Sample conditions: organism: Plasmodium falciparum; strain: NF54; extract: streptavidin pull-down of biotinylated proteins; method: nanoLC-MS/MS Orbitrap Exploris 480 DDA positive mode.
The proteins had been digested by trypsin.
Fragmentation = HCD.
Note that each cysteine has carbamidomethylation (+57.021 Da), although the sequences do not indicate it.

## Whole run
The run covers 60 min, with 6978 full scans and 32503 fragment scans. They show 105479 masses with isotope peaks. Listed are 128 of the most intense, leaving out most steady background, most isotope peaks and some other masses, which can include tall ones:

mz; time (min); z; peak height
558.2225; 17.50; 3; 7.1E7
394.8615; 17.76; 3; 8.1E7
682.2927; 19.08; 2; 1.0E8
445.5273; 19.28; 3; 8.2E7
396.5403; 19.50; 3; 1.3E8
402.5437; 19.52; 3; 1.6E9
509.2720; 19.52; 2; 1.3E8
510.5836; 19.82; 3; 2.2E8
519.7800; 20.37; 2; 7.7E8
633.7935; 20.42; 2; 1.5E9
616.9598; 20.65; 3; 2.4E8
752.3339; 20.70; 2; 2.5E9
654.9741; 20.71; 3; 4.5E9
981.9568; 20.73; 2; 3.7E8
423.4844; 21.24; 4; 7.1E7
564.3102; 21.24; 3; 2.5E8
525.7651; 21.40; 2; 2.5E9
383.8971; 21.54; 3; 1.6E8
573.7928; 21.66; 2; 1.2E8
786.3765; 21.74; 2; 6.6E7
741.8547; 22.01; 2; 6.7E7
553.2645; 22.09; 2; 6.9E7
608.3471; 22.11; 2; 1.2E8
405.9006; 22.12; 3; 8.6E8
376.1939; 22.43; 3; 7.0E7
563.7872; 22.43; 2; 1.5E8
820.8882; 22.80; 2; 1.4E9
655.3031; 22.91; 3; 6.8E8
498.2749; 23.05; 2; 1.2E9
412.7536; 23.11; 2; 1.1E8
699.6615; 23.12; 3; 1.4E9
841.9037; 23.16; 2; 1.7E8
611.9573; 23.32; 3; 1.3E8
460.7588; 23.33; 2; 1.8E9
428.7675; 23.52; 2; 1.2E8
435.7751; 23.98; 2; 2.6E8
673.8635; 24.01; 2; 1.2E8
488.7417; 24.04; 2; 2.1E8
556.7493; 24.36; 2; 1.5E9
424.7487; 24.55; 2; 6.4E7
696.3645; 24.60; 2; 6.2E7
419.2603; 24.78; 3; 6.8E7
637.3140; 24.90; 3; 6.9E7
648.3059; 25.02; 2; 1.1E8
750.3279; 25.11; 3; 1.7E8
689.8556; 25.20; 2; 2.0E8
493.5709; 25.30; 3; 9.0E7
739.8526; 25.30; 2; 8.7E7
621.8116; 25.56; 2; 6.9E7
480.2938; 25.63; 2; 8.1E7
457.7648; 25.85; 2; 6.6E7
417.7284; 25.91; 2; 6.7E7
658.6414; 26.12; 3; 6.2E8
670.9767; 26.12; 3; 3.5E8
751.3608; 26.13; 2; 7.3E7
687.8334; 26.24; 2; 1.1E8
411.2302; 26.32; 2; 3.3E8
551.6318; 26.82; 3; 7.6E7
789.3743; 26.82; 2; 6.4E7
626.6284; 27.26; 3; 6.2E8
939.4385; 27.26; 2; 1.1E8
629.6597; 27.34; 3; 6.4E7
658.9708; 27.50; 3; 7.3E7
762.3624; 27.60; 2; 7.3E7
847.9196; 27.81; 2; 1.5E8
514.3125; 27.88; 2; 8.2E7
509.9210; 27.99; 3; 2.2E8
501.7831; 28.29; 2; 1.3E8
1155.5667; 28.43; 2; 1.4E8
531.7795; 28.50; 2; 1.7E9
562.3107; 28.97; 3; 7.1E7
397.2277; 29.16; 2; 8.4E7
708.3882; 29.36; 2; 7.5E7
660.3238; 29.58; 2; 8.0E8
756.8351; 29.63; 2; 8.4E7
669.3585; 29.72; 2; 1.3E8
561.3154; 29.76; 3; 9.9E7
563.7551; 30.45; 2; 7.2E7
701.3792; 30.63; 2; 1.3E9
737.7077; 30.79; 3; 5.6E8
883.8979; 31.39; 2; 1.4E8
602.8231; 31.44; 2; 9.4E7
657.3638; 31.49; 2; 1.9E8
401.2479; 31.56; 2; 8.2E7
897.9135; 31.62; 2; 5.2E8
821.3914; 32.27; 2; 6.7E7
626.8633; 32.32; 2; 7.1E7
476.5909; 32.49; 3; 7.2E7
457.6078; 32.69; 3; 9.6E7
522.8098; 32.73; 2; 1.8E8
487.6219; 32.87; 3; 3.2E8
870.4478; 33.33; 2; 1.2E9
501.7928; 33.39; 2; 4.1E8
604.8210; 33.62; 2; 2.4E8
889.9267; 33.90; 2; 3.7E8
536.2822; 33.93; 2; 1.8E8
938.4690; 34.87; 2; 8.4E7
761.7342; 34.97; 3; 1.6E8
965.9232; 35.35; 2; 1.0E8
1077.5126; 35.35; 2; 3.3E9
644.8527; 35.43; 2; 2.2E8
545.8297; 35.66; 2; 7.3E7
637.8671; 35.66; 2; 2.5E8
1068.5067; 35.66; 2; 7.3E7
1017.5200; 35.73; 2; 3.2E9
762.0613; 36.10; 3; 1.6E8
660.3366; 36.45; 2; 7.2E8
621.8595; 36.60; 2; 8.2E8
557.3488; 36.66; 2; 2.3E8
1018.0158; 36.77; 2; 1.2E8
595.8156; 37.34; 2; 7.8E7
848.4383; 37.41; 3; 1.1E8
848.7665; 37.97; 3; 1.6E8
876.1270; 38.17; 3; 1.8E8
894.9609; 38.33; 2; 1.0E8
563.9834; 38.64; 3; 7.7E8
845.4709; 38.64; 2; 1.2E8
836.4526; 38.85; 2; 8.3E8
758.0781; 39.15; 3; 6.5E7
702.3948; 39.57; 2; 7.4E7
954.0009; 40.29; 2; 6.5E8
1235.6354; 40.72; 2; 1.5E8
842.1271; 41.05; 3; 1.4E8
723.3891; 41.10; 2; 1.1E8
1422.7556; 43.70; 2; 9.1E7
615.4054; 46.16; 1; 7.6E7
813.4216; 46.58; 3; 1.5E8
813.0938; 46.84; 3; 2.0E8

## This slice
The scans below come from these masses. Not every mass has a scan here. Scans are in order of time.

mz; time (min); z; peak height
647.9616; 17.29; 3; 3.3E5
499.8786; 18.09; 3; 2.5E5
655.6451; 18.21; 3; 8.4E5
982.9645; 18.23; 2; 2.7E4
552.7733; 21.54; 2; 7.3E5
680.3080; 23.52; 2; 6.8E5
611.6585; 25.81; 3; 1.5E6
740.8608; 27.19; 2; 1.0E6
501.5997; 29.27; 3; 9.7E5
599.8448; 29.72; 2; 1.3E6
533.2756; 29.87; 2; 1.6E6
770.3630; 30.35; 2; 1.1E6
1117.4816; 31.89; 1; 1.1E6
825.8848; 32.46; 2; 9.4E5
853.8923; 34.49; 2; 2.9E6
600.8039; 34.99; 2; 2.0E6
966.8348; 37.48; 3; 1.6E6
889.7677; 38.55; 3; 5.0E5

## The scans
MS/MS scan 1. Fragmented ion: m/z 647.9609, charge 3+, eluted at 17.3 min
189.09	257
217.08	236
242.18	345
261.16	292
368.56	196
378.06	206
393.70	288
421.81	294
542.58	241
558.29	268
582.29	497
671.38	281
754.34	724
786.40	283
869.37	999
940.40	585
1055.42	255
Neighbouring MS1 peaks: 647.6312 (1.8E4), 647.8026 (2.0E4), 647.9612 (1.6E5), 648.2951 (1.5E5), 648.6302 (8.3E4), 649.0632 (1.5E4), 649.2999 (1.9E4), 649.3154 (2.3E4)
Proposed peptides:
1. LKDSNIDTDADGDYNASK (0.99)
Matched peaks:
  189.09 internal-DT-28
  217.08 internal-DT
  242.18 b2
  393.70 b7^2
  558.29 b5
  582.29 y5
  671.38 b6
  754.34 y7
  786.40 b7
  869.37 y8
  940.40 y9
  1055.42 y10

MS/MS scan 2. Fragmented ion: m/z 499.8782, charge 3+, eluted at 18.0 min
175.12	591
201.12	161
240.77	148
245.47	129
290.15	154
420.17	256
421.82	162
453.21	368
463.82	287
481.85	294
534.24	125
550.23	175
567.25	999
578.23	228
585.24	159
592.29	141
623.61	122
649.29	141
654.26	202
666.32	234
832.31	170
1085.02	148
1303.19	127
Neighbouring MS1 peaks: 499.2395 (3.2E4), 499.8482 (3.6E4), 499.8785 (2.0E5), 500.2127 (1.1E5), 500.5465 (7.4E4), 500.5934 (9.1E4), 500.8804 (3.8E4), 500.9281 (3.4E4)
Proposed peptides:
1. EGHNFSCVNYDR (0.99)
Matched peaks:
  175.12 y1
  290.15 y2
  420.17 b4-18
  453.21 y3
  550.23 y4-17
  567.25 y4
  585.24 b5
  649.29 y5-17
  654.26 b6-18
  666.32 y5
  832.31 b7

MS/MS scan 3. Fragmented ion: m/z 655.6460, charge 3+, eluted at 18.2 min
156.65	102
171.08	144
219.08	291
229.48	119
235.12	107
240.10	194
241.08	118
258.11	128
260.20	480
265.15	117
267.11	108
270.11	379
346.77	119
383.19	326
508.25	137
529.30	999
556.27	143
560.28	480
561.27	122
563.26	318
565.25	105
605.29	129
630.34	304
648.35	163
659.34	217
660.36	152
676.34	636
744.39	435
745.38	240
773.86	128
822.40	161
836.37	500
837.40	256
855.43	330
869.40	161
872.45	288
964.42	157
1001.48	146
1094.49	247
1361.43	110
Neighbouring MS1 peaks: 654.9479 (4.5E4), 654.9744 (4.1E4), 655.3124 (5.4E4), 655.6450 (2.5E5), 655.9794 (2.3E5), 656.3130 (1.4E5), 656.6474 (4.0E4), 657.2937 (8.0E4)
Proposed peptides:
1. APHEQLCQEQNTPGDLK (0.99)
Matched peaks:
  235.12 internal-PH
  240.10 internal-EQ-18
  258.11 internal-EQ
  260.20 y2
  265.15 y5^2
  270.11 internal-PGD
  383.19 internal-PGDL
  529.30 y5
  556.27 y10-18^2
  563.26 b5
  630.34 y6
  648.35 a6
  676.34 b6
  744.39 y7
  836.37 b7
  855.43 y8-17
  872.45 y8
  964.42 b8
  1001.48 y9

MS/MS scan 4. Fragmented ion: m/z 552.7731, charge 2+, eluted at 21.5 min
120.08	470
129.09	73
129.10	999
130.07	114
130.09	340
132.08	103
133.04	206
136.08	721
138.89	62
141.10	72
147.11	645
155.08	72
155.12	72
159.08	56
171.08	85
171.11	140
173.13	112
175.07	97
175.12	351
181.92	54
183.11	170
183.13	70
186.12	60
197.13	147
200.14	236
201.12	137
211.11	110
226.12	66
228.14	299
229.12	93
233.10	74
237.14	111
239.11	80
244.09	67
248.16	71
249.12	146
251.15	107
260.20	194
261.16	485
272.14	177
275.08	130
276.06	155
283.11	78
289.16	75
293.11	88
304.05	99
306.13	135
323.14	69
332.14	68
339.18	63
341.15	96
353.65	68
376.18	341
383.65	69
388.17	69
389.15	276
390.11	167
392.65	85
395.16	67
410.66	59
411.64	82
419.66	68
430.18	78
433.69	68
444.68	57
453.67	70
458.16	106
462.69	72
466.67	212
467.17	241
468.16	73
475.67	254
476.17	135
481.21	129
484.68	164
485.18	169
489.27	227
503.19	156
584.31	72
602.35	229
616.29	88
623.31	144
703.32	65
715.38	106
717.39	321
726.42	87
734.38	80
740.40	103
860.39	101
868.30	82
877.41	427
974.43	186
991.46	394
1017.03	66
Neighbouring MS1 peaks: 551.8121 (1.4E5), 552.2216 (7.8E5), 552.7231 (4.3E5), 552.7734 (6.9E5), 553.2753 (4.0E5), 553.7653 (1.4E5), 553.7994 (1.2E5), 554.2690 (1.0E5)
Proposed peptides:
1. INCDLIDNK (0.99)
Matched peaks:
  129.10 y1-18
  130.09 y1-17
  133.04 imm. C(cam)
  147.11 y1
  200.14 a2
  211.11 b2-17
  228.14 b2
  261.16 y2
  376.18 y3
  388.17 b3
  390.11 internal-NCD
  485.18 b4-18
  489.27 y4
  503.19 b4
  602.35 y5
  616.29 b5
  717.39 y6
  860.39 y7-17
  877.41 y7
  974.43 y8-17
  991.46 y8

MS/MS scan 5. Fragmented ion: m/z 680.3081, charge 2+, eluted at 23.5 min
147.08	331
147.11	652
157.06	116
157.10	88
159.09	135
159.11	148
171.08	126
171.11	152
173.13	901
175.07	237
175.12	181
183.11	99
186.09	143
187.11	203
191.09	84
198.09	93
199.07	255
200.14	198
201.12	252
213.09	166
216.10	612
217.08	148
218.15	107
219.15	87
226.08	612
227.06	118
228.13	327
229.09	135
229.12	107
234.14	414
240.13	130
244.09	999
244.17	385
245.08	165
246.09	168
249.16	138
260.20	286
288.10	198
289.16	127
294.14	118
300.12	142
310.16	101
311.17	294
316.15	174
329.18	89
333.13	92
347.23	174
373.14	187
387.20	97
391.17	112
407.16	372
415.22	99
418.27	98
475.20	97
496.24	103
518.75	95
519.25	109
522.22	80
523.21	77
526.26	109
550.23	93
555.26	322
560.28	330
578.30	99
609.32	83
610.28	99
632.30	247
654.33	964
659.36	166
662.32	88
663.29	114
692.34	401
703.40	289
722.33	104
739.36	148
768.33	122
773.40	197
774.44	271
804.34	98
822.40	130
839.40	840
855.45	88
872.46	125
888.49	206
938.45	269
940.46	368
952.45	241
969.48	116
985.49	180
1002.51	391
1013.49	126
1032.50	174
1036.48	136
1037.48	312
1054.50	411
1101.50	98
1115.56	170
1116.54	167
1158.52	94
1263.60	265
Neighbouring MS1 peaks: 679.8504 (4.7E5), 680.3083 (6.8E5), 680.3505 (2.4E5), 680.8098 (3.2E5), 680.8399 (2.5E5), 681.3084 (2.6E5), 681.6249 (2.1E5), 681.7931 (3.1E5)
Proposed peptides:
1. SSMNTFNCALSK (0.99)
Matched peaks:
  147.08 a2
  147.11 y1
  157.06 b2-18
  175.07 b2
  234.14 y2
  288.10 b3-18
  333.13 internal-SMN
  347.23 y3
  418.27 y4
  518.75 y9-18^2
  519.25 y9-17^2
  560.28 y5-18
  578.30 y5
  692.34 y6
  822.40 y7-17
  839.40 y7
  940.46 y8
  1036.48 y9-18
  1037.48 y9-17
  1054.50 y9

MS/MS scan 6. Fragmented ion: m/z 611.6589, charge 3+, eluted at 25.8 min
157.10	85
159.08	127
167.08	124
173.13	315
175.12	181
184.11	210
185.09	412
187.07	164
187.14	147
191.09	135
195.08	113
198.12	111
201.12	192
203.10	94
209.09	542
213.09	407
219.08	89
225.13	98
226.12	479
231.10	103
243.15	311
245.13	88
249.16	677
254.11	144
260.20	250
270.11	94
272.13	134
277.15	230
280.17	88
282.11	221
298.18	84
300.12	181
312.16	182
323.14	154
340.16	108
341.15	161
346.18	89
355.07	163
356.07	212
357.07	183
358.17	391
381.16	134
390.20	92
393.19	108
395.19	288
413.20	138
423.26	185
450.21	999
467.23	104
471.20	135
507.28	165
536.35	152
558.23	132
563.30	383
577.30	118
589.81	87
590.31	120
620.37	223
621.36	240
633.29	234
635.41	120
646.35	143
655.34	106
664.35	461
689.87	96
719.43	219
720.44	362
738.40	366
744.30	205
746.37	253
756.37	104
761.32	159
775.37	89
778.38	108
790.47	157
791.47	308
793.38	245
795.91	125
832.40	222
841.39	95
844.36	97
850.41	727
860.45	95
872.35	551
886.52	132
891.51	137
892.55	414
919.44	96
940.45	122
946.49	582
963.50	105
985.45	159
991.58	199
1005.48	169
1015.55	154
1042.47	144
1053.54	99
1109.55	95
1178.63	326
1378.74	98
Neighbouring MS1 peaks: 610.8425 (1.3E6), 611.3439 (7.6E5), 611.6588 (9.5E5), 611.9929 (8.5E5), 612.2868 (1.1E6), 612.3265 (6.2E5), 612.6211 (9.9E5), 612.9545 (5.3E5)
Proposed peptides:
1. NKDPSIYENHVLYLK (0.99)
Matched peaks:
  225.13 b2-18
  226.12 b2-17
  243.15 b2
  260.20 y2
  340.16 b3-18
  341.15 b3-17
  358.17 b3
  423.26 y3
  536.35 y4
  589.81 y9^2
  635.41 y5
  646.35 y10^2
  655.34 b6
  689.87 y11^2
  738.40 y12^2
  778.38 b13-18^2
  795.91 y13^2
  886.52 y7
  1015.55 y8
  1178.63 y9
  1378.74 y11
Probably mixed in: LYSLINENEK (2+), giving b2 277.15, y3 390.20, y5 633.29, y6 746.37, y8 946.49, y9 1109.55

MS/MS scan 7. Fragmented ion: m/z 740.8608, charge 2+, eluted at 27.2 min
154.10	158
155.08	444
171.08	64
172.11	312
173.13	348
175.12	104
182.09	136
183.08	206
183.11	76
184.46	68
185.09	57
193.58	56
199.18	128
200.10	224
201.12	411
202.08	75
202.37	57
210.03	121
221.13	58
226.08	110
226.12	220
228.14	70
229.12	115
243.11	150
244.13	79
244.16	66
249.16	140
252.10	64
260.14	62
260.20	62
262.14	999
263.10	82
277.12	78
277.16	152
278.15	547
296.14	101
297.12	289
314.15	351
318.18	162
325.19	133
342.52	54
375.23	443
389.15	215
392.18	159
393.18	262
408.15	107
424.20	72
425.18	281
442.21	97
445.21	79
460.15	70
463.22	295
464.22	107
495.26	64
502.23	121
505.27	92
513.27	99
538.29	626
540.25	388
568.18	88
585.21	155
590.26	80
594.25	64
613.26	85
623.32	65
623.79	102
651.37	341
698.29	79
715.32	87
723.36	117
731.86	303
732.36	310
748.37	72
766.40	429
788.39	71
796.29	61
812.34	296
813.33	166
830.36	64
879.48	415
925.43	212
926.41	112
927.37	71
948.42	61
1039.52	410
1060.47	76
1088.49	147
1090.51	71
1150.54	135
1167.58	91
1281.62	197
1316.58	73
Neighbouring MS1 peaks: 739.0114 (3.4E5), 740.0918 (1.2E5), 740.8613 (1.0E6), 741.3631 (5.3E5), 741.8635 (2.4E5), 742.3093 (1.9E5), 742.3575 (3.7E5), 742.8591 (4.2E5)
Proposed peptides:
1. QANQCLDIYIDK (0.99)
Matched peaks:
  172.11 a2
  182.09 b2-18
  183.08 b2-17
  200.10 b2
  201.12 internal-LD-28
  229.12 internal-LD
  243.11 internal-NQ
  244.13 y2-18
  249.16 internal-IY-28
  262.14 y2
  277.16 internal-IY
  296.14 b3-18
  297.12 b3-17
  314.15 b3
  375.23 y3
  389.15 internal-CLD
  392.18 internal-DIY
  424.20 b4-18
  425.18 b4-17
  442.21 b4
  502.23 internal-CLDI
  505.27 internal-LDIY
  538.29 y4
  585.21 b5-17
  651.37 y5
  698.29 b6-17
  715.32 b6
  731.86 precursor-18^2
  732.36 precursor-18^2 M+1
  766.40 y6
  812.34 b7-18
  813.33 b7-17
  830.36 b7
  879.48 y7
  925.43 b8-18
  926.41 b8-17
  1039.52 y8
  1088.49 b9-18
  1150.54 y9-17
  1167.58 y9
  1281.62 y10
  1316.58 b11-18

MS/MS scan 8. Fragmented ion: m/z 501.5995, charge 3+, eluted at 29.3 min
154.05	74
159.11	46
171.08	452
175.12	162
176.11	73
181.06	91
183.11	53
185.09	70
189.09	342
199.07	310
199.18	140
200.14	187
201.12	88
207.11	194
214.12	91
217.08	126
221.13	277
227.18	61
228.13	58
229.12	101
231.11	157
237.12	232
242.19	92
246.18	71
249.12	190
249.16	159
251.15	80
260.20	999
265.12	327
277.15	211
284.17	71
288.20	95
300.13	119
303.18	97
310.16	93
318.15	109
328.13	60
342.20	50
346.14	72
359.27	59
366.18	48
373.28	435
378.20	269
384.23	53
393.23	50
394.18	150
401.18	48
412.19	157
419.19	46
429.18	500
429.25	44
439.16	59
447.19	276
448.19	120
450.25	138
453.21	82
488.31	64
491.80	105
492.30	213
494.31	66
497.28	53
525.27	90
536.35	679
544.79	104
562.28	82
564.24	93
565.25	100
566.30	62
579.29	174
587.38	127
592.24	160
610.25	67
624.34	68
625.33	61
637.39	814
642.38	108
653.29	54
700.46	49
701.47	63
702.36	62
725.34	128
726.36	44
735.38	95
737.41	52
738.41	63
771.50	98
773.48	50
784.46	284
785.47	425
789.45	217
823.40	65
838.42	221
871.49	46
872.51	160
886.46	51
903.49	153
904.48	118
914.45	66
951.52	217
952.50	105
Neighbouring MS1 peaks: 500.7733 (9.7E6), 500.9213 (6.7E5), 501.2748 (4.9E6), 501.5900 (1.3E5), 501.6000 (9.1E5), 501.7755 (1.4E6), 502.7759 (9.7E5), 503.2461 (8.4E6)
Proposed peptides:
1. VSDIHLLYNCIR (0.90)
Matched peaks:
  159.11 a2
  175.12 y1
  288.20 y2
  544.79 y8^2
  562.28 y4
  702.36 y11^2
  725.34 y5
  838.42 y6
  951.52 y7
Probably mixed in: ADHDLTIGVEFGAR (3+), giving y3 303.18, b4 439.16, y4 450.25, y5 579.29, b6 653.29, y7 735.38, b8 823.40

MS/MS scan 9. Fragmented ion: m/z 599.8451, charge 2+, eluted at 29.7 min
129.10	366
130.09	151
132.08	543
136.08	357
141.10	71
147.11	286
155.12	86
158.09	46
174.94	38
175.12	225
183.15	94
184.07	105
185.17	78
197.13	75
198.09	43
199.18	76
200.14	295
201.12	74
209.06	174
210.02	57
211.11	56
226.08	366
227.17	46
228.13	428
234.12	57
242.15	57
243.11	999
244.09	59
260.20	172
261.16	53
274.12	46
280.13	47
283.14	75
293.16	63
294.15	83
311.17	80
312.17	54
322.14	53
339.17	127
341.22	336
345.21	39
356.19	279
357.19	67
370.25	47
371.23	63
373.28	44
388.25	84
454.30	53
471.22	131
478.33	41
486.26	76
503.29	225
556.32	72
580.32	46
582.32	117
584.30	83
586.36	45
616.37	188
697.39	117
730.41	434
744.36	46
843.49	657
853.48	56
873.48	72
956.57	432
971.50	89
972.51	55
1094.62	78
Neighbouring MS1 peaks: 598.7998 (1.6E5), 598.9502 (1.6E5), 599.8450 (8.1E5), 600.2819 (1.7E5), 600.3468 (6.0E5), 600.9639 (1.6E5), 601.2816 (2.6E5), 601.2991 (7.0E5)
Proposed peptides:
1. NQIINLDQIK (0.99)
Matched peaks:
  129.10 y1-18
  130.09 y1-17
  147.11 y1
  199.18 internal-II-28
  200.14 internal-IN-28
  226.08 b2-17
  227.17 internal-II
  228.13 internal-IN
  242.15 internal-QI
  243.11 b2
  244.09 internal-DQ
  260.20 y2
  339.17 b3-17
  341.22 internal-IIN
  356.19 b3
  370.25 y3-18
  371.23 y3-17
  388.25 y3
  454.30 internal-IINL
  471.22 internal-NLDQ
  486.26 y4-17
  503.29 y4
  616.37 y5
  730.41 y6
  843.49 y7
  956.57 y8

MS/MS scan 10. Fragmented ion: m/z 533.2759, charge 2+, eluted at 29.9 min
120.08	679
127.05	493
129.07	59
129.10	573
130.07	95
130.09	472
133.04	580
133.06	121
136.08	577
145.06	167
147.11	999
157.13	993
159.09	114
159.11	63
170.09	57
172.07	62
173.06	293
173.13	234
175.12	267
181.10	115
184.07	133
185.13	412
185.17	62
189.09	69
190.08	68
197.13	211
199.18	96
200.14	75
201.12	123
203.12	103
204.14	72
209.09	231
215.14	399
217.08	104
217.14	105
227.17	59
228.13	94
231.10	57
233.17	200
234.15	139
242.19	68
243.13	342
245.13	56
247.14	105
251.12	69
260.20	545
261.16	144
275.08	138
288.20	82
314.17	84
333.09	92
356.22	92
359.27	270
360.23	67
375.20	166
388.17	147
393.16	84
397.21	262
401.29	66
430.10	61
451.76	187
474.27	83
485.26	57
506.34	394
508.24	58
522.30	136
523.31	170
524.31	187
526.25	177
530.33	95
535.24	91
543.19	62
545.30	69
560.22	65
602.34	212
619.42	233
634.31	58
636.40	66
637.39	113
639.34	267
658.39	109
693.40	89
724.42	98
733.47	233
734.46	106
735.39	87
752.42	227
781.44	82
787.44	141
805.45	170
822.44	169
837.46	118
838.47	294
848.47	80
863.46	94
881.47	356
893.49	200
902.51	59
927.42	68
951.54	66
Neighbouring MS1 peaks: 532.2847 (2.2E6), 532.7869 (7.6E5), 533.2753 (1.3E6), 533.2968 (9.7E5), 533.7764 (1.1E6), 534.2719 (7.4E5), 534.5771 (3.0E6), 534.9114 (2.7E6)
Proposed peptides:
1. GDCNIFVIK (0.99)
Matched peaks:
  120.08 imm. F
  129.10 y1-18
  130.09 y1-17
  133.04 imm. C(cam)
  145.06 a2
  147.11 y1
  173.06 b2
  242.19 y2-18
  260.20 y2
  333.09 b3
  359.27 y3
  360.23 internal-IFV
  375.20 internal-NIF
  388.17 internal-CNI
  430.10 b4-17
  474.27 internal-NIFV
  506.34 y4
  535.24 internal-CNIF
  543.19 b5-17
  560.22 b5
  619.42 y5
  733.47 y6
  893.49 y7
Probably mixed in: ALEILEYSK (2+), giving b2 185.13, y2 234.15, b3 314.17, y3 397.21, y5 639.34, y6 752.42, y7 881.47

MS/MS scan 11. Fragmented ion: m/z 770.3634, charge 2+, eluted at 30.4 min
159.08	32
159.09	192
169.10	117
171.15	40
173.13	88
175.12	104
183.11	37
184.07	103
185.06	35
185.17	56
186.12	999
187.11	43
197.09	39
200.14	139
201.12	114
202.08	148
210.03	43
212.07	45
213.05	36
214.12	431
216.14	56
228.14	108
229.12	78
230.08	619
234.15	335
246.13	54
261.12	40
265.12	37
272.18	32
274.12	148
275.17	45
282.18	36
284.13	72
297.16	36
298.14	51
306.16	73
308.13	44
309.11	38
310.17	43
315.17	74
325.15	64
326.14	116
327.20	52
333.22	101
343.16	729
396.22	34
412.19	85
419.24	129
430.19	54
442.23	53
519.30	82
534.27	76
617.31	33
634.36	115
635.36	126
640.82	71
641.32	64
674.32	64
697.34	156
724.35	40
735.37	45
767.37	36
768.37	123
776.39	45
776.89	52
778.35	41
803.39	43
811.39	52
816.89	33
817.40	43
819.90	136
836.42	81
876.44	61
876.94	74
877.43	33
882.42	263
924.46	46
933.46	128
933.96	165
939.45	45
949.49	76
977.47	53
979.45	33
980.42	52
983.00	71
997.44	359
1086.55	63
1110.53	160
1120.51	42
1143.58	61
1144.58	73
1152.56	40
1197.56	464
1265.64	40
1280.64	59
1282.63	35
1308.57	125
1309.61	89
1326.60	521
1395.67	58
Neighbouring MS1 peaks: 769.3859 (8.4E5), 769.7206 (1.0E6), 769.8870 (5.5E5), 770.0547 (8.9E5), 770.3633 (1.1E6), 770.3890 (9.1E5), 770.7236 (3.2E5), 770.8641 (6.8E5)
Proposed peptides:
1. NVESLDNAYDIMR (0.99)
Matched peaks:
  173.13 internal-SL-28
  175.12 y1
  183.11 internal-SL-18
  186.12 a2
  197.09 b2-17
  201.12 internal-SL
  214.12 b2
  229.12 internal-VE
  306.16 y2
  315.17 a3
  325.15 b3-18
  326.14 b3-17
  343.16 b3
  412.19 b4-18
  419.24 y3
  430.19 b4
  534.27 y4
  697.34 y5
  768.37 y6
  882.42 y7
  980.42 y8-17
  997.44 y8
  1110.53 y9
  1197.56 y10
  1326.60 y11
Probably mixed in: NDLVNLSGVDHGHLTSEWVSK (3+), giving b2 230.08, y2 234.15, y3 333.22, b4 442.23, y4 519.30, y6 735.37, y7 836.42, y10 1143.58, y11 1280.64, y12 1395.67

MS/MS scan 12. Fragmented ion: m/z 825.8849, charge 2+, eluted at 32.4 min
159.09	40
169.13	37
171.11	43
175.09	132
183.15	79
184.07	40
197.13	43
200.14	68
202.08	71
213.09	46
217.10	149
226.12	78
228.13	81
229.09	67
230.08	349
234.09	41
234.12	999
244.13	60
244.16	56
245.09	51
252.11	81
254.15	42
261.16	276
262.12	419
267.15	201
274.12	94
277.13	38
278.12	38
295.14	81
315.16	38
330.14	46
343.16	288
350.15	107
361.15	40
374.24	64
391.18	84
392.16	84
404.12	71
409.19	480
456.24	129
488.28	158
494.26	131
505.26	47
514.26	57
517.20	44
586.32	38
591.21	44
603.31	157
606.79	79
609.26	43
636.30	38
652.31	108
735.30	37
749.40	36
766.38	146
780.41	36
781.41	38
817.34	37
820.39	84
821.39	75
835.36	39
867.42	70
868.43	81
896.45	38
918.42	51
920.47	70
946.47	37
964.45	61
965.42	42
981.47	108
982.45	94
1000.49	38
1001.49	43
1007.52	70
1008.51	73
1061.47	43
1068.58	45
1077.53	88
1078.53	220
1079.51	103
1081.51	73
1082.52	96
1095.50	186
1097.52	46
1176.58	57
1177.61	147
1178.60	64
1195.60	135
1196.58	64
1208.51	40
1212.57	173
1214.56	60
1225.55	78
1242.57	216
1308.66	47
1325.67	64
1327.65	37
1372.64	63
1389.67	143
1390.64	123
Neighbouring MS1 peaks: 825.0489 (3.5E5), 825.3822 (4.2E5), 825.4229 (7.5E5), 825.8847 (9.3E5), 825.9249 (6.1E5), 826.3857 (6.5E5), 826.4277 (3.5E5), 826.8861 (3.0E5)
Proposed peptides:
1. NFFFNNTYDNINK (0.99)
Matched peaks:
  234.12 a2
  244.13 y2-17
  245.09 b2-17
  261.16 y2
  262.12 b2
  330.14 internal-NNT
  343.16 internal-DNI
  374.24 y3
  391.18 b3-18
  392.16 b3-17
  409.19 b3
  488.28 y4
  603.31 y5
  766.38 y6
  867.42 y7
  964.45 y8-17
  981.47 y8
  1095.50 y9
  1225.55 y10-17
  1242.57 y10
  1372.64 y11-17
  1389.67 y11

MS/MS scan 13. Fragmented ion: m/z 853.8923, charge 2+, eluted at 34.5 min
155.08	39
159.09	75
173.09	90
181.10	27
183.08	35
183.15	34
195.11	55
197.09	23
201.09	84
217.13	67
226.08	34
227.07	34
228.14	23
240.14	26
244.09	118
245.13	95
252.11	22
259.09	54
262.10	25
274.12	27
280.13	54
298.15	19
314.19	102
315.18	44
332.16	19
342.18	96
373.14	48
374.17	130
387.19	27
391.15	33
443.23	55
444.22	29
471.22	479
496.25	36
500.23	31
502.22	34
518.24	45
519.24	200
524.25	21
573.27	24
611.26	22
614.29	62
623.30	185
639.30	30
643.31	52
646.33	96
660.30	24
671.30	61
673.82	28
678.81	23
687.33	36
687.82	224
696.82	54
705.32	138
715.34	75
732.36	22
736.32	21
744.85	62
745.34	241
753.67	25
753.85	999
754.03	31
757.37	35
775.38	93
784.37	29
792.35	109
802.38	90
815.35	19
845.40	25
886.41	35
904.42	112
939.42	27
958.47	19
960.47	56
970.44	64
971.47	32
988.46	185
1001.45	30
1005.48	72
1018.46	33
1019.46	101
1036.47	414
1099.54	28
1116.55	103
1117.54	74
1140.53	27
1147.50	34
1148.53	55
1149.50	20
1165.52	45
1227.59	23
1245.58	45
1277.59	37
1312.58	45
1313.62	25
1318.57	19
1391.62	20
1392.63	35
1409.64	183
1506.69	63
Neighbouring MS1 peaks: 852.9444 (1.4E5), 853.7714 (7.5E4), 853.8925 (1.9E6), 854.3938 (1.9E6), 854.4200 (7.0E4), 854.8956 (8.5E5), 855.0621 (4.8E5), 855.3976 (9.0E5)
Proposed peptides:
1. EAPPFEPFSWKEEN (0.99)
Matched peaks:
  159.09 imm. W
  173.09 a2
  183.08 b2-18
  195.11 internal-PP
  201.09 b2
  217.13 internal-PF-28
  244.09 y2-18
  245.13 internal-PF
  259.09 internal-EE
  262.10 y2
  274.12 internal-SW
  280.13 b3-18
  315.18 internal-WK
  332.16 internal-PFS
  342.18 internal-PPF
  373.14 y3-18
  374.17 internal-PFE
  387.19 internal-KEE
  391.15 y3
  444.22 internal-WKE
  471.22 internal-PPFE
  502.22 y4-17
  518.24 internal-PFSW
  519.24 y4
  524.25 b5-18
  573.27 internal-WKEE
  643.31 a6
  646.33 internal-PFSWK
  671.30 b6
  705.32 y5
  745.34 y12-17^2
  753.85 y12^2
  775.38 internal-PFSWKE
  792.35 y6
  939.42 y7
  1018.46 y8-18
  1036.47 y8
  1147.50 y9-18
  1165.52 y9
  1312.58 y10
  1391.62 y11-18
  1409.64 y11
  1506.69 y12

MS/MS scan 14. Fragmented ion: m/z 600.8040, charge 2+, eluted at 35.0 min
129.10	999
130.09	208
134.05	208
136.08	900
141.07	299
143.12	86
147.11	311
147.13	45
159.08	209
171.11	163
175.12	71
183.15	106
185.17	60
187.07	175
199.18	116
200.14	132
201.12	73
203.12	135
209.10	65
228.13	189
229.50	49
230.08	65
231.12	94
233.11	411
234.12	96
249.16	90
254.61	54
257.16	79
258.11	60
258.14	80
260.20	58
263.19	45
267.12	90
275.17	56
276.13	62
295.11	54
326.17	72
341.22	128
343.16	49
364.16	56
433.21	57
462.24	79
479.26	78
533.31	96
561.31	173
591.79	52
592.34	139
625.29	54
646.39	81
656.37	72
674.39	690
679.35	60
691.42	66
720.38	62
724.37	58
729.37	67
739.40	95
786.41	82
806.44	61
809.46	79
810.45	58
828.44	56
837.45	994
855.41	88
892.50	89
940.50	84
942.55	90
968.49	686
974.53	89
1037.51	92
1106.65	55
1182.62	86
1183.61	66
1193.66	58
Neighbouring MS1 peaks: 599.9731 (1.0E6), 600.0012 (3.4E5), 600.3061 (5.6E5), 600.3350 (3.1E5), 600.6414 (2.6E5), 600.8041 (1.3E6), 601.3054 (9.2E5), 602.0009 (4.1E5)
Proposed peptides:
1. KGFEVIYMVD (0.99)
Matched peaks:
  134.05 y1
  136.08 imm. Y
  233.11 y2
  364.16 y3
  433.21 internal-GFEV
  462.24 b4
  533.31 a5
  561.31 b5
  591.79 precursor-18^2
  646.39 a6
  674.39 b6
  809.46 a7
  837.45 b7
  940.50 a8
  968.49 b8

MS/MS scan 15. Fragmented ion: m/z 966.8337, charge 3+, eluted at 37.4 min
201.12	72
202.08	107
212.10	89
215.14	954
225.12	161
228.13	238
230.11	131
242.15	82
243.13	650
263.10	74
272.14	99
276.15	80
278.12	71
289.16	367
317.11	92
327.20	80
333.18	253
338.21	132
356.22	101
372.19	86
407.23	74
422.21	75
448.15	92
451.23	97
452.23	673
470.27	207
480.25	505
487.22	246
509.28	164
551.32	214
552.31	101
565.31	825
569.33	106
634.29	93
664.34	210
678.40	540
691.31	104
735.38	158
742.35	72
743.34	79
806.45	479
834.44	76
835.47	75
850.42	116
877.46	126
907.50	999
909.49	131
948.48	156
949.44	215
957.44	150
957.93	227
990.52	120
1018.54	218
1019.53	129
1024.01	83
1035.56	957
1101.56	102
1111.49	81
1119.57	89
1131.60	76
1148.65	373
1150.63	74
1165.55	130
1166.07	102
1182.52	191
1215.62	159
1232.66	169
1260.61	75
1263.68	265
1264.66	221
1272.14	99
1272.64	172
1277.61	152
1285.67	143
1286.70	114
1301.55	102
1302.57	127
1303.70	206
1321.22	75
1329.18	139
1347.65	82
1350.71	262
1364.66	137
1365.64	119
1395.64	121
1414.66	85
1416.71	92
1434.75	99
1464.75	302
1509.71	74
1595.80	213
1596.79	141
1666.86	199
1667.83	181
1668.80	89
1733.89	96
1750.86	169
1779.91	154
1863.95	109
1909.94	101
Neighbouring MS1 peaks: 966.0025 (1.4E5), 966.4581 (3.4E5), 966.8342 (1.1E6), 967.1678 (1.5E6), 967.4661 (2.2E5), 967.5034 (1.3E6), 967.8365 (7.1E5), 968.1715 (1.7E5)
Proposed peptides:
1. ELLNVANVHELAMNSDIQTQILYNR (0.99)
Matched peaks:
  202.08 internal-NS
  212.10 internal-QT-18
  215.14 a2
  225.12 b2-18
  228.13 internal-LN
  230.11 internal-QT
  242.15 internal-IQ
  243.13 b2
  272.14 y2-17
  278.12 internal-YN
  289.16 y2
  317.11 internal-NSD
  327.20 internal-LNV
  338.21 b3-18
  356.22 b3
  448.15 internal-MNSD
  451.23 internal-HELA
  452.23 y3
  470.27 b4
  509.28 y8-18^2
  551.32 b5-18
  552.31 b5-17
  565.31 y4
  569.33 b5
  678.40 y5
  806.45 y6
  835.47 b8-18
  907.50 y7
  1018.54 y8-17
  1035.56 y8
  1101.56 b10-18
  1119.57 b10
  1131.60 y9-17
  1148.65 y9
  1232.66 b11
  1263.68 y10
  1272.14 y22^2
  1272.64 y22^2 M+1
  1286.70 b12-17
  1303.70 b12
  1350.71 y11
  1416.71 b13-18
  1434.75 b13
  1464.75 y12
  1595.80 y13
  1750.86 b16
  1779.91 y15
  1863.95 b17

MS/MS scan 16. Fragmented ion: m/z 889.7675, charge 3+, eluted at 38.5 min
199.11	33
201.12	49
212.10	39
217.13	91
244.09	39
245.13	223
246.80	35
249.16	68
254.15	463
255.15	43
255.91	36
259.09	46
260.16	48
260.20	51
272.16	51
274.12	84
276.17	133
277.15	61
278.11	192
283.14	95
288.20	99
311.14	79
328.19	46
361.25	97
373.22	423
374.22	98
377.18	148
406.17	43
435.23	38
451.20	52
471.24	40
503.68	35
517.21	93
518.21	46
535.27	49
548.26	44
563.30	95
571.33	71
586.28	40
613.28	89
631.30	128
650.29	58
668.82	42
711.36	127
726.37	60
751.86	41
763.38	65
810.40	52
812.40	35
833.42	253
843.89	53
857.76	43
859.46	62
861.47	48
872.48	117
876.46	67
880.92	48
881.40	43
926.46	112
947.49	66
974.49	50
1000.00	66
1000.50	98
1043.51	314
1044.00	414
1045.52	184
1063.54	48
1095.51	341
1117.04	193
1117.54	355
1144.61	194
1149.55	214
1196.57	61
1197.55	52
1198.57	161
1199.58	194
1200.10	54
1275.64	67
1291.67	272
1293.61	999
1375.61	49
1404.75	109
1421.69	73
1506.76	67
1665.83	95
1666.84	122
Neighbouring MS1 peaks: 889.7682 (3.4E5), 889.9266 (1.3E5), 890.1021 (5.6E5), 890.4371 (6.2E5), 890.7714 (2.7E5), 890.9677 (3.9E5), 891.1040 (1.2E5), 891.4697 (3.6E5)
Proposed peptides:
1. GTIYFSFGEPFKPTPGMTYEELR (0.99)
Matched peaks:
  254.15 b3-18
  272.16 b3
  288.20 y2
  373.22 internal-PFK
  435.23 b4
  548.26 y9^2
  711.36 y12^2
  810.40 y6
  833.42 y14^2
  926.46 y16^2
  1000.00 y17^2
  1000.50 y17^2 M+1
  1043.51 y18^2
  1095.51 y9
  1117.04 y19^2
  1117.54 b20-17^2
  1196.57 y10
  1198.57 y20^2
  1293.61 y11
  1421.69 y12
  1665.83 y14
  1666.84 y14 M+1

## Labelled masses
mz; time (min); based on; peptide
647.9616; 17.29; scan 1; LKDSNIDTDADGDYNASK
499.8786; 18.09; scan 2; EGHNFSCVNYDR
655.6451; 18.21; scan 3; APHEQLCQEQNTPGDLK
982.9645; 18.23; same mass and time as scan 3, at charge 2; APHEQLCQEQNTPGDLK
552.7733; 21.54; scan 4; INCDLIDNK
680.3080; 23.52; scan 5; SSMNTFNCALSK
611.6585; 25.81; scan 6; NKDPSIYENHVLYLK
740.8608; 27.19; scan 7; QANQCLDIYIDK
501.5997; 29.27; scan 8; VSDIHLLYNCIR
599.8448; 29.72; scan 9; NQIINLDQIK
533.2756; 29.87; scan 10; GDCNIFVIK
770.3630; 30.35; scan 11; NVESLDNAYDIMR
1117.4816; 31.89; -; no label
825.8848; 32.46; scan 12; NFFFNNTYDNINK
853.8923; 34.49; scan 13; EAPPFEPFSWKEEN
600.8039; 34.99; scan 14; KGFEVIYMVD
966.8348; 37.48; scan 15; ELLNVANVHELAMNSDIQTQILYNR
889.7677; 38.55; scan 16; GTIYFSFGEPFKPTPGMTYEELR